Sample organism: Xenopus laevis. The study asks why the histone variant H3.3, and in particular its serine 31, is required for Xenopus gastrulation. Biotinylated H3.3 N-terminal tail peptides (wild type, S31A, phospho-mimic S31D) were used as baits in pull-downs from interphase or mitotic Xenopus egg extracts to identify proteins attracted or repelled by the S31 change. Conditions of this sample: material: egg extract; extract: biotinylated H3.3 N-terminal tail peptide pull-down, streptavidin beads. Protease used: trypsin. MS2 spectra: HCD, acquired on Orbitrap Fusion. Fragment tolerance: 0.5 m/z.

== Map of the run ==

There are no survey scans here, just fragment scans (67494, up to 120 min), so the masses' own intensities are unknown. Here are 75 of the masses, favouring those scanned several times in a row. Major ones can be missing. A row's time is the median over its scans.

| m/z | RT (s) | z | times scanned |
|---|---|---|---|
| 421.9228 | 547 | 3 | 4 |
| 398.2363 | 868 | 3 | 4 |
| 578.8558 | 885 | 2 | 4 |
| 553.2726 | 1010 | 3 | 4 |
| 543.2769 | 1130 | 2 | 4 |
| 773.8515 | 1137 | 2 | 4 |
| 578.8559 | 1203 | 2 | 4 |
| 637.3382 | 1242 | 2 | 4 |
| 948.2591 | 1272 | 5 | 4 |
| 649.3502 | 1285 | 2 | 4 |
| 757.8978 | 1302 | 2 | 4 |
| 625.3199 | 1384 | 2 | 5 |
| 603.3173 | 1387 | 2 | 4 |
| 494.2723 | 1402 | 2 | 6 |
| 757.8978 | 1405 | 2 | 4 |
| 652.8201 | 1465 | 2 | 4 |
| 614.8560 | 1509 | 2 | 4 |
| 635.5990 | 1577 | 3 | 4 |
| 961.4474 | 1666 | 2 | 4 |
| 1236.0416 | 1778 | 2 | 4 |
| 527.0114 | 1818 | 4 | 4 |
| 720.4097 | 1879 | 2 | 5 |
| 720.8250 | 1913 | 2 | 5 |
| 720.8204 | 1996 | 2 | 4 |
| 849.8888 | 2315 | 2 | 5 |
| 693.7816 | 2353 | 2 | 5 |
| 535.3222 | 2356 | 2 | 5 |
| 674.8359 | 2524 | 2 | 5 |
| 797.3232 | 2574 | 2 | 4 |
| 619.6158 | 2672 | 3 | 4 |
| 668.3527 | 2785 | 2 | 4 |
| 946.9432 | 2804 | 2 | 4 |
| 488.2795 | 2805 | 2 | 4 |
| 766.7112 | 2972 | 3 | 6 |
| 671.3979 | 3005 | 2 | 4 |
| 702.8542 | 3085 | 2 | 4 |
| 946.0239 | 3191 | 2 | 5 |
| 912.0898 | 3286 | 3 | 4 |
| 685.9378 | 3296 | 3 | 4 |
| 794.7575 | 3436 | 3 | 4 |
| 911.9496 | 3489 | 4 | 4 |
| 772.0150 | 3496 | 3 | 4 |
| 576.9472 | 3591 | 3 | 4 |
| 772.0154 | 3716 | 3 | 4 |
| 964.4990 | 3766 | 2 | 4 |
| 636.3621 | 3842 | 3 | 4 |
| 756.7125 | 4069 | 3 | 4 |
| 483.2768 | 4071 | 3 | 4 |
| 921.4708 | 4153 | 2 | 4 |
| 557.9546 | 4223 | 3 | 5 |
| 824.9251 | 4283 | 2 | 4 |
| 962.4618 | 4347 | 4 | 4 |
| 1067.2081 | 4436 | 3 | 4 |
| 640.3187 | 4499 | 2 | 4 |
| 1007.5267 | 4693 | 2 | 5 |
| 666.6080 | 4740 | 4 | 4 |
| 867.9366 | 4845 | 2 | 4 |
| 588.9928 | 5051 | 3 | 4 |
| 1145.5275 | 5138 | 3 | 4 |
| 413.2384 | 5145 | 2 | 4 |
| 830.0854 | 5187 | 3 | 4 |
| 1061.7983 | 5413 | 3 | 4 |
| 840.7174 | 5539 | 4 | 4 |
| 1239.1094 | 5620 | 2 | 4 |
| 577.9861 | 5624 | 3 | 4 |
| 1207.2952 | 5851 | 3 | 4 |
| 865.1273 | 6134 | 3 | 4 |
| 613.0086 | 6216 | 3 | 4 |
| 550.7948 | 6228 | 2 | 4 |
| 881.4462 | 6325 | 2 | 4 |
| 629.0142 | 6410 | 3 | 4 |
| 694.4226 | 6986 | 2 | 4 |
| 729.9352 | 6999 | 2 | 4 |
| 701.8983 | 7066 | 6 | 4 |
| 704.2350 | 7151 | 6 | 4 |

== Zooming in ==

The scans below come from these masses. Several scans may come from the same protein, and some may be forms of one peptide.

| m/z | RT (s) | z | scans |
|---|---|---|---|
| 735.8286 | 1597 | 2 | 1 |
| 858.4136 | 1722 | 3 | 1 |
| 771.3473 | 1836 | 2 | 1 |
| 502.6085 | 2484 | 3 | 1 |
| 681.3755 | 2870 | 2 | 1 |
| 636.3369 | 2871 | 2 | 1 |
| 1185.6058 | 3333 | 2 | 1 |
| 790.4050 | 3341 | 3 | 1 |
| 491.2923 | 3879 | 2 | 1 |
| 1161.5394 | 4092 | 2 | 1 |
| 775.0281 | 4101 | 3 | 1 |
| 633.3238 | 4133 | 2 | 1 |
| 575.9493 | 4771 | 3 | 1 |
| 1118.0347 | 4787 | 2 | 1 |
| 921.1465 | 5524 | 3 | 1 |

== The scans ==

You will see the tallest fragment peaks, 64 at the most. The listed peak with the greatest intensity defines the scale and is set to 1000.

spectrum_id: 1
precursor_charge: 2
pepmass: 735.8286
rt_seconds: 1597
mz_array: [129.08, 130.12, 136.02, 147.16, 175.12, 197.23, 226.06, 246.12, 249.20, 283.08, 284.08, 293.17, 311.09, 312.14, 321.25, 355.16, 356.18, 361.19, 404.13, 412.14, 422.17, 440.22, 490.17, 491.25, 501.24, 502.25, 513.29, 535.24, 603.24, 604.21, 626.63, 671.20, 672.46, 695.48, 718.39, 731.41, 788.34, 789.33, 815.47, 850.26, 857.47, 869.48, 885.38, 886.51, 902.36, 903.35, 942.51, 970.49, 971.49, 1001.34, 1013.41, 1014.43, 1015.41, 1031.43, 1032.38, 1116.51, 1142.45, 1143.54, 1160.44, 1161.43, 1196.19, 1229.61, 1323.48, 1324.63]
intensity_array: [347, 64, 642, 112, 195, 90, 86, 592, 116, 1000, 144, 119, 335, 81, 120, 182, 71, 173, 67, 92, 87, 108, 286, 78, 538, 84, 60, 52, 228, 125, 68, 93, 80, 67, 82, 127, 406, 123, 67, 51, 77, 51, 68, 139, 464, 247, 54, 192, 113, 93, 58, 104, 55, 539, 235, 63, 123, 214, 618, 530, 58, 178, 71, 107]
Annotation: y1 = 175.12, y2 = 246.12, y3 = 361.19, y4 = 490.17, y5 = 603.24, y6 = 731.41, y7 = 788.34, y8 = 902.36, y9 = 1031.43, y10 = 1160.44, y11 = 1323.48, b2 = 311.09, b3 = 440.22, y8-NH3 = 885.38, y9-H2O = 1013.41, y9-NH3 = 1014.43, y10-H2O = 1142.45, y10-NH3 = 1143.54, b2-H2O = 293.17, b3-H2O = 422.17, b7-H2O = 850.26, a2 = 283.08, a3 = 412.14, immonium Y = 136.02, y4 13C = 491.25, y7 13C = 789.33, y8 13C = 903.35, y9-NH3 13C = 1015.41, y9 13C = 1032.38, y10 13C = 1161.43
What it could be:
  FYEENGQIEDAR: 99%
Protein: Pre-mRNA-splicing factor SYF1 (xab2.L, A0JPH9)

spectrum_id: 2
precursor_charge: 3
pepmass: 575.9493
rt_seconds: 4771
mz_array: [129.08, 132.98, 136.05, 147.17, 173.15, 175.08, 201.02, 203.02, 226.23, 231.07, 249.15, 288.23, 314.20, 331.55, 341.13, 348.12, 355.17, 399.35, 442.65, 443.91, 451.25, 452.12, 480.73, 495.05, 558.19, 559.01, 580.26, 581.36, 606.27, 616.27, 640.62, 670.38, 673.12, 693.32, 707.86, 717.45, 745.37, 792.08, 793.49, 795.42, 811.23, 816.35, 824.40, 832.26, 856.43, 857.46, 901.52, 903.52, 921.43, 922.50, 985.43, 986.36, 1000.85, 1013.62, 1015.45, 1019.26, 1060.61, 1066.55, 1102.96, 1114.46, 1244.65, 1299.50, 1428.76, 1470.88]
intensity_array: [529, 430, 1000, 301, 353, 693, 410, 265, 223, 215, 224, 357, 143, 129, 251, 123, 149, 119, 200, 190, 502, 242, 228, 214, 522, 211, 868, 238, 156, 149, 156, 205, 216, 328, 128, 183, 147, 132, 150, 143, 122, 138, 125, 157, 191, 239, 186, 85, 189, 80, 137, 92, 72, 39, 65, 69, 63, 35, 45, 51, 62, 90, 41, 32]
Annotation: y1 = 175.08, y2 = 288.23, y3 = 451.25, y3++ = 226.23, y4 = 580.26, y5 = 693.32, y6 = 856.43, y7 = 985.43, y8 = 1114.46, y8++ = 558.19, y10 = 1299.50, y11 = 1428.76, b2 = 201.02, b9-H2O = 1015.45, a2 = 173.15, immonium Y = 136.05, y4 13C = 581.36, y7 13C = 986.36
What it could be:
  LSPENAEEYIEYLR: 99%
Protein: Pre-mRNA-splicing factor SYF1 (xab2.L, A0JPH9)

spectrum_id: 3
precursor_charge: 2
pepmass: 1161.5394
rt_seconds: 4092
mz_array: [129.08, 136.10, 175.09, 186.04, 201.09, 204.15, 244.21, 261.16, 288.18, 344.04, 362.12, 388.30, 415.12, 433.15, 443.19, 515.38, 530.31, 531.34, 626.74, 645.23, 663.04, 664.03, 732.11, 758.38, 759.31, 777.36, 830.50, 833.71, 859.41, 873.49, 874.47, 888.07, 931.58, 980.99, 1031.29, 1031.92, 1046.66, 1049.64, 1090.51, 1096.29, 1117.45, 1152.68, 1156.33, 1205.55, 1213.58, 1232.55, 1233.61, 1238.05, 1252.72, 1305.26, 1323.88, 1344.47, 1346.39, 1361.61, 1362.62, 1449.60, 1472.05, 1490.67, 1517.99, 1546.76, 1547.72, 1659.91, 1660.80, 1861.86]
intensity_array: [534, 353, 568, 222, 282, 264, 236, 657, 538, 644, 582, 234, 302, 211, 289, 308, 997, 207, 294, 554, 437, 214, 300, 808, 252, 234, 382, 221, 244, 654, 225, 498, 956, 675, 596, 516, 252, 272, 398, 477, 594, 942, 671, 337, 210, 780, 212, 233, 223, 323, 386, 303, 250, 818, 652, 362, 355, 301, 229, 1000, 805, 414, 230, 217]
Annotation: y1 = 175.09, y2 = 288.18, y4 = 530.31, y6 = 758.38, y7 = 873.49, y9 = 1117.45, y10 = 1232.55, y11 = 1361.61, y13 = 1546.76, y14 = 1659.91, y14++ = 830.50, y15++ = 888.07, y16 = 1861.86, y16++ = 931.58, y17++ = 980.99, y19++ = 1096.29, b2 = 261.16, b3 = 362.12, b10 = 1090.51, b11 = 1205.55, b13 = 1449.60, b3-H2O = 344.04, b4-H2O = 443.19, a4 = 433.15, b6-H2O or y5 = 645.23, precursor-H2O++ = 1152.68, y4 13C = 531.34, y6 13C = 759.31, y7 13C = 874.47, y10 13C = 1233.61, y11 13C = 1362.62, y13 13C = 1547.72, y14 13C = 1660.80
What it could be:
  METVSDLGKEDEDDLDLELR: 99%
Protein: Pre-mRNA-splicing factor SYF1 (xab2.L, A0JPH9)

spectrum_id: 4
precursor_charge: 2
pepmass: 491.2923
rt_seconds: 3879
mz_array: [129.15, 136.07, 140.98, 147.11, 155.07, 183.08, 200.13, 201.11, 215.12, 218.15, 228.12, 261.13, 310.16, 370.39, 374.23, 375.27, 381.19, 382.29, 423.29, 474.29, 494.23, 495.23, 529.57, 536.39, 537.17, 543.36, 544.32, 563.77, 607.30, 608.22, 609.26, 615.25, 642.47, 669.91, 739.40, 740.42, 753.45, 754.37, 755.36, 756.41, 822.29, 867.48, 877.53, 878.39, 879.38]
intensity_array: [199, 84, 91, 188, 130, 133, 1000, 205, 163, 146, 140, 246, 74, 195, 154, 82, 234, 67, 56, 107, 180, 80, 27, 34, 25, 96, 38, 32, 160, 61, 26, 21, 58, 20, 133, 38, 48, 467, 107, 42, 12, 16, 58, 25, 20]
Annotation: y1 = 147.11, y2 = 218.15, y3 = 381.19, y4 = 494.23, y5 = 607.30, y6 = 754.37, y7 = 867.48, b2 = 228.12, y1-H2O = 129.15, a2 = 200.13, immonium Y = 136.07, y3 13C = 382.29, y4 13C = 495.23, y5 13C = 608.22, y6 13C = 755.36
What it could be:
  NIFLLYAK: 99%
Protein: Pre-mRNA-splicing factor SYF1 (xab2.L, A0JPH9)

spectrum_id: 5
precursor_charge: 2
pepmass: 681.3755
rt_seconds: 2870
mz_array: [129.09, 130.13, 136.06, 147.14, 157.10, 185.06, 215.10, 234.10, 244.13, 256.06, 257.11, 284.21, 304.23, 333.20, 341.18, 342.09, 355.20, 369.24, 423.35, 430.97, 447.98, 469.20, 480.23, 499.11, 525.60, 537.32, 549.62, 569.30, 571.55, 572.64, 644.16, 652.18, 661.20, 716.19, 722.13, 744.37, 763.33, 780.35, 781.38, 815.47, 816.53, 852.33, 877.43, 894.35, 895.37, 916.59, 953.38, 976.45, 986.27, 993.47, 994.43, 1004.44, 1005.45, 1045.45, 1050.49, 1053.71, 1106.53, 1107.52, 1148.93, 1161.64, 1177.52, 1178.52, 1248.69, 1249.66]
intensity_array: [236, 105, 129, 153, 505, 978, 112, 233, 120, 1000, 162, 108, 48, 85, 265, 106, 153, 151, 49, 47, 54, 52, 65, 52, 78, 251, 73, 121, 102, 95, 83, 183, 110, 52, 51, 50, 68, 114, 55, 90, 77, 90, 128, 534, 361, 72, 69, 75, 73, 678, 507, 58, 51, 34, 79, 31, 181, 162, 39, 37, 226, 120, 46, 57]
Annotation: y1 = 147.14, y2 = 234.10, y3 = 333.20, y4 = 480.23, y5 = 537.32, y6 = 652.18, y7 = 780.35, y8 = 894.35, y9 = 993.47, y10 = 1106.53, y11 = 1177.52, y12 = 1248.69, b2 = 185.06, b3 = 256.06, b4 = 369.24, y1-H2O = 129.09, y7-NH3 = 763.33, y8-NH3 = 877.43, y9-NH3 = 976.45, a2 = 157.10, a4 = 341.18, y7 13C = 781.38, y8 13C = 895.37, y9 13C = 994.43, y11 13C = 1178.52
What it could be:
  LAAIVNQDGFVSK: 99%
Protein: Pre-mRNA-splicing factor SYF1 (xab2.L, A0JPH9)

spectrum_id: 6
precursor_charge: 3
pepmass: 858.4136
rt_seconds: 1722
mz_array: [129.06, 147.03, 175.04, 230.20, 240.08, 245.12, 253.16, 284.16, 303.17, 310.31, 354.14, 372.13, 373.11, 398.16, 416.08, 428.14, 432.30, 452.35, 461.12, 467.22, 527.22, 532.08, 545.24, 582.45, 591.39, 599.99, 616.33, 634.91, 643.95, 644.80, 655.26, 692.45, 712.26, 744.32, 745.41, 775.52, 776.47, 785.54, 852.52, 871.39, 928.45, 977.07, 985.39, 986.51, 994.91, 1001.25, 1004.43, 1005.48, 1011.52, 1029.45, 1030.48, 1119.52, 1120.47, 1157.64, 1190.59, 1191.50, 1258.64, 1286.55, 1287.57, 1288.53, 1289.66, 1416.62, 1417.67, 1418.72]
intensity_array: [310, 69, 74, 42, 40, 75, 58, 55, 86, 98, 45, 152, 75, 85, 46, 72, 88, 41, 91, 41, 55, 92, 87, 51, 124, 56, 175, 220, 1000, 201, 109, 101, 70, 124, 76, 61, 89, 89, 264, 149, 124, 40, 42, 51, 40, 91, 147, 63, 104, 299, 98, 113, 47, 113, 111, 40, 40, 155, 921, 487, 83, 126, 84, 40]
Annotation: y1 = 175.04, y2 = 303.17, y3 = 432.30, y4 = 545.24, y5 = 616.33, y6 = 744.32, y8 = 1004.43, y9 = 1119.52, y10 = 1190.59, y11 = 1287.57, y12 = 1416.62, b7 = 655.26, b8++ = 372.13, b9 = 871.39, b10 = 928.45, b11 = 1029.45, b12 = 1157.64, b13 = 1286.55, b13++ = 643.95, b14++ = 692.45, b16++ = 785.54, b2-NH3 = 253.16, b4-H2O = 452.35, b11-H2O = 1011.52, b16-H2O++ = 776.47, y6 13C = 745.41, y8 13C = 1005.48, b11 13C = 1030.48, y9 13C = 1120.47, y10 13C = 1191.50, y11 13C = 1288.53, y12 13C = 1417.67
What it could be:
  LRAEGGASEGTKEPADEMQALEQR: 99%
Protein: Pre-mRNA-splicing factor SYF1 (xab2.L, A0JPH9)

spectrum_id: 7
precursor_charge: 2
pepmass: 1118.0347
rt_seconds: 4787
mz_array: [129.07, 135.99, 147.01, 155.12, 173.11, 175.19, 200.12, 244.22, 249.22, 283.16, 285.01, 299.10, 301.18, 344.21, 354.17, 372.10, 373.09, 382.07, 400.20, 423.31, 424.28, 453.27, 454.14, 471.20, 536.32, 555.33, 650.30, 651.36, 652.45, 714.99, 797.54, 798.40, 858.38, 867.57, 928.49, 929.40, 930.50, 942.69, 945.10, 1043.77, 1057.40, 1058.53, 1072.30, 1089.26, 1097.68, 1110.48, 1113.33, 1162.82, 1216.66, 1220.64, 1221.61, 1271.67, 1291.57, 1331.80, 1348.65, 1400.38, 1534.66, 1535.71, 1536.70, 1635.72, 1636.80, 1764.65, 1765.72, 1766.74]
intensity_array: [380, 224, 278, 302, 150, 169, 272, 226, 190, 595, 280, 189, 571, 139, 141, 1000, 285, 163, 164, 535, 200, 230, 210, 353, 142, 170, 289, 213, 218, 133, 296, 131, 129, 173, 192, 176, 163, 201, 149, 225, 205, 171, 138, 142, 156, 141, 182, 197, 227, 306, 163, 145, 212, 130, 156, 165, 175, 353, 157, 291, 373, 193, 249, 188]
Annotation: y1 = 147.01, y3 = 423.31, y4 = 536.32, y5 = 650.30, y6 = 797.54, y7 = 928.49, y8 = 1057.40, y9 = 1220.64, y10 = 1348.65, y12 = 1534.66, y13 = 1635.72, y14 = 1764.65, b2 = 173.11, b3 = 301.18, b4 = 372.10, b5 = 471.20, y1-H2O = 129.07, b2-H2O = 155.12, b3-H2O = 283.16, b4-H2O = 354.17, b5-H2O = 453.27, a4 = 344.21, immonium Y = 135.99, b4 13C = 373.09, y3 13C = 424.28, y6 13C = 798.40, y8 13C = 1058.53, y9 13C = 1221.61, y14 13C = 1765.72
What it could be:
  ATQAVETGEQYEMFNIYIK: 99%
Protein: Pre-mRNA-splicing factor SYF1 (xab2.L, A0JPH9)

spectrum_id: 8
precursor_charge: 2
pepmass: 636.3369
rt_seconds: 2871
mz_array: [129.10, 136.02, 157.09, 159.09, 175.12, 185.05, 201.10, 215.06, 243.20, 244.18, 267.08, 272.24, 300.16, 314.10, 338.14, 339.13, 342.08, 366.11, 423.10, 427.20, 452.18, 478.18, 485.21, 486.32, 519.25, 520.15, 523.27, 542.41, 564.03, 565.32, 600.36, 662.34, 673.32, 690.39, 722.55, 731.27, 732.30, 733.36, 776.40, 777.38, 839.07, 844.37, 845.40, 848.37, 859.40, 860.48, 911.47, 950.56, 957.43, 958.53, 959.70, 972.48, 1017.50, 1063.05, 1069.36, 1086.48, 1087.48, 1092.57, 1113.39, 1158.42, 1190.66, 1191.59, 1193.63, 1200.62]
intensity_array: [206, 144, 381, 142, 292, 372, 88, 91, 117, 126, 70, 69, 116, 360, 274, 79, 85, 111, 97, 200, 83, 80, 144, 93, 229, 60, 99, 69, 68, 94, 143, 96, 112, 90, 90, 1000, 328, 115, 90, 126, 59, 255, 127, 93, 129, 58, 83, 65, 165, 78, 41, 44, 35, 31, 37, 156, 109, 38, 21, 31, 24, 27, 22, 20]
Annotation: y1 = 175.12, y4 = 519.25, y6 = 731.27, y6++ = 366.11, y7 = 844.37, y8 = 957.43, y9 = 1086.48, y10++ = 600.36, b2 = 185.05, b3 = 314.10, b4 = 427.20, y2-H2O = 244.18, a2 = 157.09, y4 13C = 520.15, y6 13C = 732.30, y7 13C = 845.40, y8 13C = 958.53, y9 13C = 1087.48
What it could be:
  AIELLPDEQSR as its M+1 isotope: 99%
Protein: Pre-mRNA-splicing factor SYF1 (xab2.L, A0JPH9)

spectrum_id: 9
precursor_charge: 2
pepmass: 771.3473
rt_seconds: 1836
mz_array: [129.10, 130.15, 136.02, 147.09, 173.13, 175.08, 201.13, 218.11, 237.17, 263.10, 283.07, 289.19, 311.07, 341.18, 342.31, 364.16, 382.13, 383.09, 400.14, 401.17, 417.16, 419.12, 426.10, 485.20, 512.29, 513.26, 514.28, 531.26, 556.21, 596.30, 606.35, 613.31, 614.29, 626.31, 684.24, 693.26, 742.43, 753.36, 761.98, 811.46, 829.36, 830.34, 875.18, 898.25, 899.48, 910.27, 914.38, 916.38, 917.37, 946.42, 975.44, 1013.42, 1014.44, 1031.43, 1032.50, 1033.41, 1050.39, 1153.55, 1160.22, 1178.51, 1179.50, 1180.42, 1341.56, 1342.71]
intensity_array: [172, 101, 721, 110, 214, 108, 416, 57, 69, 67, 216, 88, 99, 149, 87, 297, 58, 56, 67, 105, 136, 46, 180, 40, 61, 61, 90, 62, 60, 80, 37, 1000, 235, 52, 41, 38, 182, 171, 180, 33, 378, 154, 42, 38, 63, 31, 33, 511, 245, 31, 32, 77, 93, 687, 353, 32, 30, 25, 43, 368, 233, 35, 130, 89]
Annotation: y1 = 175.08, y2 = 289.19, y3 = 417.16, y5 = 613.31, y6 = 742.43, y7 = 829.36, y8 = 916.38, y9 = 1031.43, y10 = 1178.51, y11 = 1341.56, b2 = 201.13, b3 = 364.16, b5 = 626.31, y3-NH3 = 400.14, y5-NH3 = 596.30, y7-H2O = 811.46, y8-NH3 = 899.48, y9-H2O = 1013.42, y9-NH3 = 1014.44, a2 = 173.13, immonium Y = 136.02, y5 13C = 614.29, y7 13C = 830.34, y8 13C = 917.37, y9 13C = 1032.50, y10 13C = 1179.50, y11 13C = 1342.71
What it could be:
  AEYFDSSEPVQNR: 99%
Protein: Pre-mRNA-splicing factor SYF1 (xab2.L, A0JPH9)

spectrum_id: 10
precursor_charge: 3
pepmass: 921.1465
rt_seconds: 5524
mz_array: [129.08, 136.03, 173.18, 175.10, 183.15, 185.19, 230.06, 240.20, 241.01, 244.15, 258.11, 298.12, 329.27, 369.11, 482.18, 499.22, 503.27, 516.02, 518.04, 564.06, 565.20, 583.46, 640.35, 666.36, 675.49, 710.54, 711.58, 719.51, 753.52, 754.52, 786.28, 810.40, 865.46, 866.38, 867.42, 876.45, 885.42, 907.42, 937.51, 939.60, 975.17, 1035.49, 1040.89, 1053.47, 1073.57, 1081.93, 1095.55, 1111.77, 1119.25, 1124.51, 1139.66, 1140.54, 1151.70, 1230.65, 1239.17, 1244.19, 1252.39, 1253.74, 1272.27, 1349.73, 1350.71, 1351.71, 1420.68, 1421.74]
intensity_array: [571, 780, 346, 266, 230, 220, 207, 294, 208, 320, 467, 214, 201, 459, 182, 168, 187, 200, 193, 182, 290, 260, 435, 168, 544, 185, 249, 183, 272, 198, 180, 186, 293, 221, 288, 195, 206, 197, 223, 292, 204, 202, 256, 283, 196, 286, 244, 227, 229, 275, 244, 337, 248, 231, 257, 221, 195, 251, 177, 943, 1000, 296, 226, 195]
Annotation: y1 = 175.10, y4 = 503.27, y5 = 640.35, y6 = 753.52, y8 = 937.51, y10 = 1139.66, y12 = 1349.73, y12++ = 675.49, y13 = 1420.68, y15++ = 810.40, y19++ = 1081.93, b2 = 258.11, b4 = 499.22, b6 = 786.28, b7 = 885.42, y2-H2O = 244.15, y12-H2O++ = 666.36, y16-H2O++ = 865.46, b3-NH3 = 369.11, b4-NH3 = 482.18, b7-H2O = 867.42, b9-H2O = 1124.51, a2 = 230.06, y12 13C = 1350.71, y13 13C = 1421.74
What it could be:
  QEQLTWVEQAQAPISDALIHQLSR: 99%
Protein: HAUS augmin-like complex subunit 3 isoform X1 (LOC108700221, A0A8J0TNX5)

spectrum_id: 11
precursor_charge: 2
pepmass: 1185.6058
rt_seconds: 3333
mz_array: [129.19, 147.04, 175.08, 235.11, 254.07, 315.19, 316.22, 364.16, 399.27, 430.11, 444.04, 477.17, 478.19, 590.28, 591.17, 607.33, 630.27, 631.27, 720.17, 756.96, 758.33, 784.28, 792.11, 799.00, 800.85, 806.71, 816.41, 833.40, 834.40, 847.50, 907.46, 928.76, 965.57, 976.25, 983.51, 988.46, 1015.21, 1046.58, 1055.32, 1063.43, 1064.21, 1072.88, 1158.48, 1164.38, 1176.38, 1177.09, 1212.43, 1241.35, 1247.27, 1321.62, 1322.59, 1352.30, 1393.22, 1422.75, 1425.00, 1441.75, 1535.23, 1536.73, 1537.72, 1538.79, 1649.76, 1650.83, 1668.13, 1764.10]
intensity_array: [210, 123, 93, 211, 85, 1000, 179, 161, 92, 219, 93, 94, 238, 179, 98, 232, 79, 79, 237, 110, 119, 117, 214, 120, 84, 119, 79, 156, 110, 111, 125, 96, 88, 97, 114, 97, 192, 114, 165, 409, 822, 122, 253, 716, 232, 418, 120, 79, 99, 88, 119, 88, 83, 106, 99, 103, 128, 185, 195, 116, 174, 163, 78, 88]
Annotation: y1 = 147.04, y3 = 315.19, y4 = 430.11, y6 = 630.27, y7 = 758.33, y11 = 1158.48, y12 = 1321.62, y13 = 1422.75, y14 = 1536.73, y15 = 1649.76, y18++ = 1015.21, y19++ = 1063.43, b4 = 478.19, b5 = 607.33, b7 = 833.40, b12 = 1441.75, b13++ = 756.96, b5-NH3 = 590.28, b7-NH3 = 816.41, precursor-H2O++ = 1176.38, y14 13C = 1537.72, y15 13C = 1650.83
What it could be:
  DKPHEIINTYTEAVQTVDPAK as its M+1 isotope: 99%
Protein: Pre-mRNA-splicing factor SYF1 (xab2.L, A0JPH9)

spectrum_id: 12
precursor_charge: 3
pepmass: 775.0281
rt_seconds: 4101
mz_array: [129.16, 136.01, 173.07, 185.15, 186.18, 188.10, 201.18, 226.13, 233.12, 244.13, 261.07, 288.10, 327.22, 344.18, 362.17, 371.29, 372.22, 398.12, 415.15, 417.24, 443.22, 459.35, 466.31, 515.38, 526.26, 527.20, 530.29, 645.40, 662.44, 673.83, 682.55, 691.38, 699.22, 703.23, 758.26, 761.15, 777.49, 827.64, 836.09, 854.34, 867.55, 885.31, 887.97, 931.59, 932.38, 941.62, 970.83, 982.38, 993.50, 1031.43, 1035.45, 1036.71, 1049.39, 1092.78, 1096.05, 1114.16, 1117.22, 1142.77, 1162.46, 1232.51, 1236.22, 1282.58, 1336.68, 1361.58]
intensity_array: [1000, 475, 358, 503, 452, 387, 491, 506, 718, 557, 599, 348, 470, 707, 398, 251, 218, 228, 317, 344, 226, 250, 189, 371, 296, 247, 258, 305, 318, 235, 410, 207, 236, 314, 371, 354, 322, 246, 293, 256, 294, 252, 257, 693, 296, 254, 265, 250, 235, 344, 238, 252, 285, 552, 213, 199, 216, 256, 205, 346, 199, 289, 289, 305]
Annotation: y2 = 288.10, y3 = 417.24, y4 = 530.29, y5 = 645.40, y10 = 1232.51, y11 = 1361.58, y16++ = 931.59, y18++ = 1031.43, y19++ = 1096.05, b2 = 261.07, b3 = 362.17, b4-H2O = 443.22, a2 = 233.12, y6 or b7-H2O = 758.26, y15++ or b16-H2O++ = 887.97
What it could be:
  METVSDLGKEDEDDLDLELR as its M+1 isotope: 99%
Protein: Pre-mRNA-splicing factor SYF1 (xab2.L, A0JPH9)

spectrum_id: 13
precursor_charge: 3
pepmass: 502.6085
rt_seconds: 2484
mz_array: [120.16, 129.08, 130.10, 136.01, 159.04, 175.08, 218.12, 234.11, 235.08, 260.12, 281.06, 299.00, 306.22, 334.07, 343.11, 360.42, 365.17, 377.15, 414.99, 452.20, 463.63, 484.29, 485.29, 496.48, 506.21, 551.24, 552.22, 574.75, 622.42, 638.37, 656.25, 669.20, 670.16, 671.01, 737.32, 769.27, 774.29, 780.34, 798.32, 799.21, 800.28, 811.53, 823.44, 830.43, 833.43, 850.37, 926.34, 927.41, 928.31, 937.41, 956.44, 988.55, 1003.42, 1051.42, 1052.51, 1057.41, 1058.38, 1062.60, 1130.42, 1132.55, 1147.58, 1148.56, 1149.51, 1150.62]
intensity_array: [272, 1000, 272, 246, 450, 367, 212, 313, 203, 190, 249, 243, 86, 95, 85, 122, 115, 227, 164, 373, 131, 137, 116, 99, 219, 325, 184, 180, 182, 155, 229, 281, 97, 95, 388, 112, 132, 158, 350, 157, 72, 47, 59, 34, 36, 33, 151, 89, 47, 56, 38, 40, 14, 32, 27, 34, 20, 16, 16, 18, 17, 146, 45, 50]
Annotation: y2 = 218.12, y3 = 365.17, y4 = 452.20, y5 = 551.24, y6 = 737.32, y7 = 850.37, y9 = 1051.42, y10 = 1148.56, y10++ = 574.75, b7 = 656.25, b8 = 769.27, y1-H2O = 129.08, y7-NH3 = 833.43, immonium F = 120.16, immonium W = 159.04, y9 13C = 1052.51, y10 13C = 1149.51
What it could be:
  ATGKPNSLWVSFAK: 99%
Protein: Pre-mRNA-splicing factor SYF1 (xab2.L, A0JPH9)

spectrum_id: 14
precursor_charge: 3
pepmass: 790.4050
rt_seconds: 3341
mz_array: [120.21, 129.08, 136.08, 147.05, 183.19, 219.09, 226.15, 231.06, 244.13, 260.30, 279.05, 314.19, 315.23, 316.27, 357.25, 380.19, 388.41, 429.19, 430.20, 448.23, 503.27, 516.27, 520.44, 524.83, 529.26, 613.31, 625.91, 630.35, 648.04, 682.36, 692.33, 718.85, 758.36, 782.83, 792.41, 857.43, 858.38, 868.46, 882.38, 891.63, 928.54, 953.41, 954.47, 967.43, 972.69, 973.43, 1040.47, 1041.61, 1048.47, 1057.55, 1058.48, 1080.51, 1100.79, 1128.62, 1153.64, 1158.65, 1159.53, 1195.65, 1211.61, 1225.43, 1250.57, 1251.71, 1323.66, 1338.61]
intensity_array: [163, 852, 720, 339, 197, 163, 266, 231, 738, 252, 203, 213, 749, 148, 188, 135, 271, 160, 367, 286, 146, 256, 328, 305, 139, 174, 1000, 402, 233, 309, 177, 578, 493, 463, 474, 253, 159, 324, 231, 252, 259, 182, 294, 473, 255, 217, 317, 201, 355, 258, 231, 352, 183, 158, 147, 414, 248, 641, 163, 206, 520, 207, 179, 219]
Annotation: y1 = 147.05, y3 = 315.23, y4 = 430.20, y5 = 529.26, y6 = 630.35, y7 = 758.36, y8 = 857.43, y8++ = 429.19, y9 = 928.54, y10 = 1057.55, y11 = 1158.65, y16++ = 882.38, b2 = 244.13, b9 = 1048.47, b9++ = 524.83, b10 = 1211.61, y1-H2O = 129.08, y6-NH3 = 613.31, b2-H2O = 226.15, a6 = 692.33, immonium Y = 136.08, y8 13C = 858.38, y11 13C = 1159.53
What it could be:
  DKPHEIINTYTEAVQTVDPAK: 99%
Protein: Pre-mRNA-splicing factor SYF1 (xab2.L, A0JPH9)

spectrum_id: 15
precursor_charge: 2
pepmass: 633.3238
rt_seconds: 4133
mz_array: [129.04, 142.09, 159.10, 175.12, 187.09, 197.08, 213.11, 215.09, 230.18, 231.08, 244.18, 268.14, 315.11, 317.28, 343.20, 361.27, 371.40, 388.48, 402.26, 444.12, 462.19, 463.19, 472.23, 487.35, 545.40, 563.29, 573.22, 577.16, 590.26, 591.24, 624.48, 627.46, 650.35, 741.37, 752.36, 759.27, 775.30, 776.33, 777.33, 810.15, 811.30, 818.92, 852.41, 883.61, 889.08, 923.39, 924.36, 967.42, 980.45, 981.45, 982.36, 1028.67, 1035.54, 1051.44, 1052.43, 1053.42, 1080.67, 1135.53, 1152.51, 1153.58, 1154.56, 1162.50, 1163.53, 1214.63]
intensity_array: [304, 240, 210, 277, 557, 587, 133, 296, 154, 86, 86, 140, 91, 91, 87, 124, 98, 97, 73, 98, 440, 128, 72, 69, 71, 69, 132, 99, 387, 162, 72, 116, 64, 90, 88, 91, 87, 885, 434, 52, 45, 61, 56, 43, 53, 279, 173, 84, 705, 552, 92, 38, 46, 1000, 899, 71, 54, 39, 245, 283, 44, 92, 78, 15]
Annotation: y1 = 175.12, y2 = 361.27, y3 = 462.19, y4 = 590.26, y5 = 776.33, y6 = 923.39, y7 = 980.45, y8 = 1051.44, y9 = 1152.51, b2 = 215.09, b4 = 343.20, y3-H2O = 444.12, y4-NH3 = 573.22, y5-NH3 = 759.27, y9-NH3 = 1135.53, b2-H2O = 197.08, b3-H2O = 268.14, b5-H2O = 472.23, a2 = 187.09, a4 = 315.11, precursor-H2O++ = 624.48, immonium W = 159.10, y3 13C = 463.19, y4 13C = 591.24, y5 13C = 777.33, y6 13C = 924.36, y7 13C = 981.45
What it could be:
  LTAGFWQTWR: 99%
Protein: Pre-mRNA-splicing factor SYF1 (xab2.L, A0JPH9)

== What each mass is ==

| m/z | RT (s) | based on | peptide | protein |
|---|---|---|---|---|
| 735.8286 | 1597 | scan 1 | FYEENGQIEDAR | xab2.L |
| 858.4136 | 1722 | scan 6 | LRAEGGASEGTKEPADEMQALEQR | xab2.L |
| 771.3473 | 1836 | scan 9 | AEYFDSSEPVQNR | xab2.L |
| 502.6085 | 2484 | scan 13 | ATGKPNSLWVSFAK | xab2.L |
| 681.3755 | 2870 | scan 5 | LAAIVNQDGFVSK | xab2.L |
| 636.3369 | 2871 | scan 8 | AIELLPDEQSR as its M+1 isotope | xab2.L |
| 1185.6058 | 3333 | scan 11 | DKPHEIINTYTEAVQTVDPAK as its M+1 isotope | xab2.L |
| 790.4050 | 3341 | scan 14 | DKPHEIINTYTEAVQTVDPAK | xab2.L |
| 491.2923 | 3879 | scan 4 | NIFLLYAK | xab2.L |
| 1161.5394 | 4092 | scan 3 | METVSDLGKEDEDDLDLELR | xab2.L |
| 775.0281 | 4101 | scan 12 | METVSDLGKEDEDDLDLELR as its M+1 isotope | xab2.L |
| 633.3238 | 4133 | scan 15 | LTAGFWQTWR | xab2.L |
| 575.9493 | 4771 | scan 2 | LSPENAEEYIEYLR | xab2.L |
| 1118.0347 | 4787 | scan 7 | ATQAVETGEQYEMFNIYIK | xab2.L |
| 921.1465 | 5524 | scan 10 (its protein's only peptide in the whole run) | QEQLTWVEQAQAPISDALIHQLSR | HAUS augmin-like complex subunit 3 isoform X1 (A0A8J0TNX5) (rests on one peptide) |

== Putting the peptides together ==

- Scans 1, 2, 3, 4, 5, 6, 7, 8, 9, 11, 12, 13, 14 and 15: 12 peptides of Pre-mRNA-splicing factor SYF1 (xab2.L, A0JPH9). These scans cover residues 166-179, 191-203, 302-321, 360-406, 458-470, 585-592, 610-628, 646-656, 690-699 and 737-760 of its 838 residues.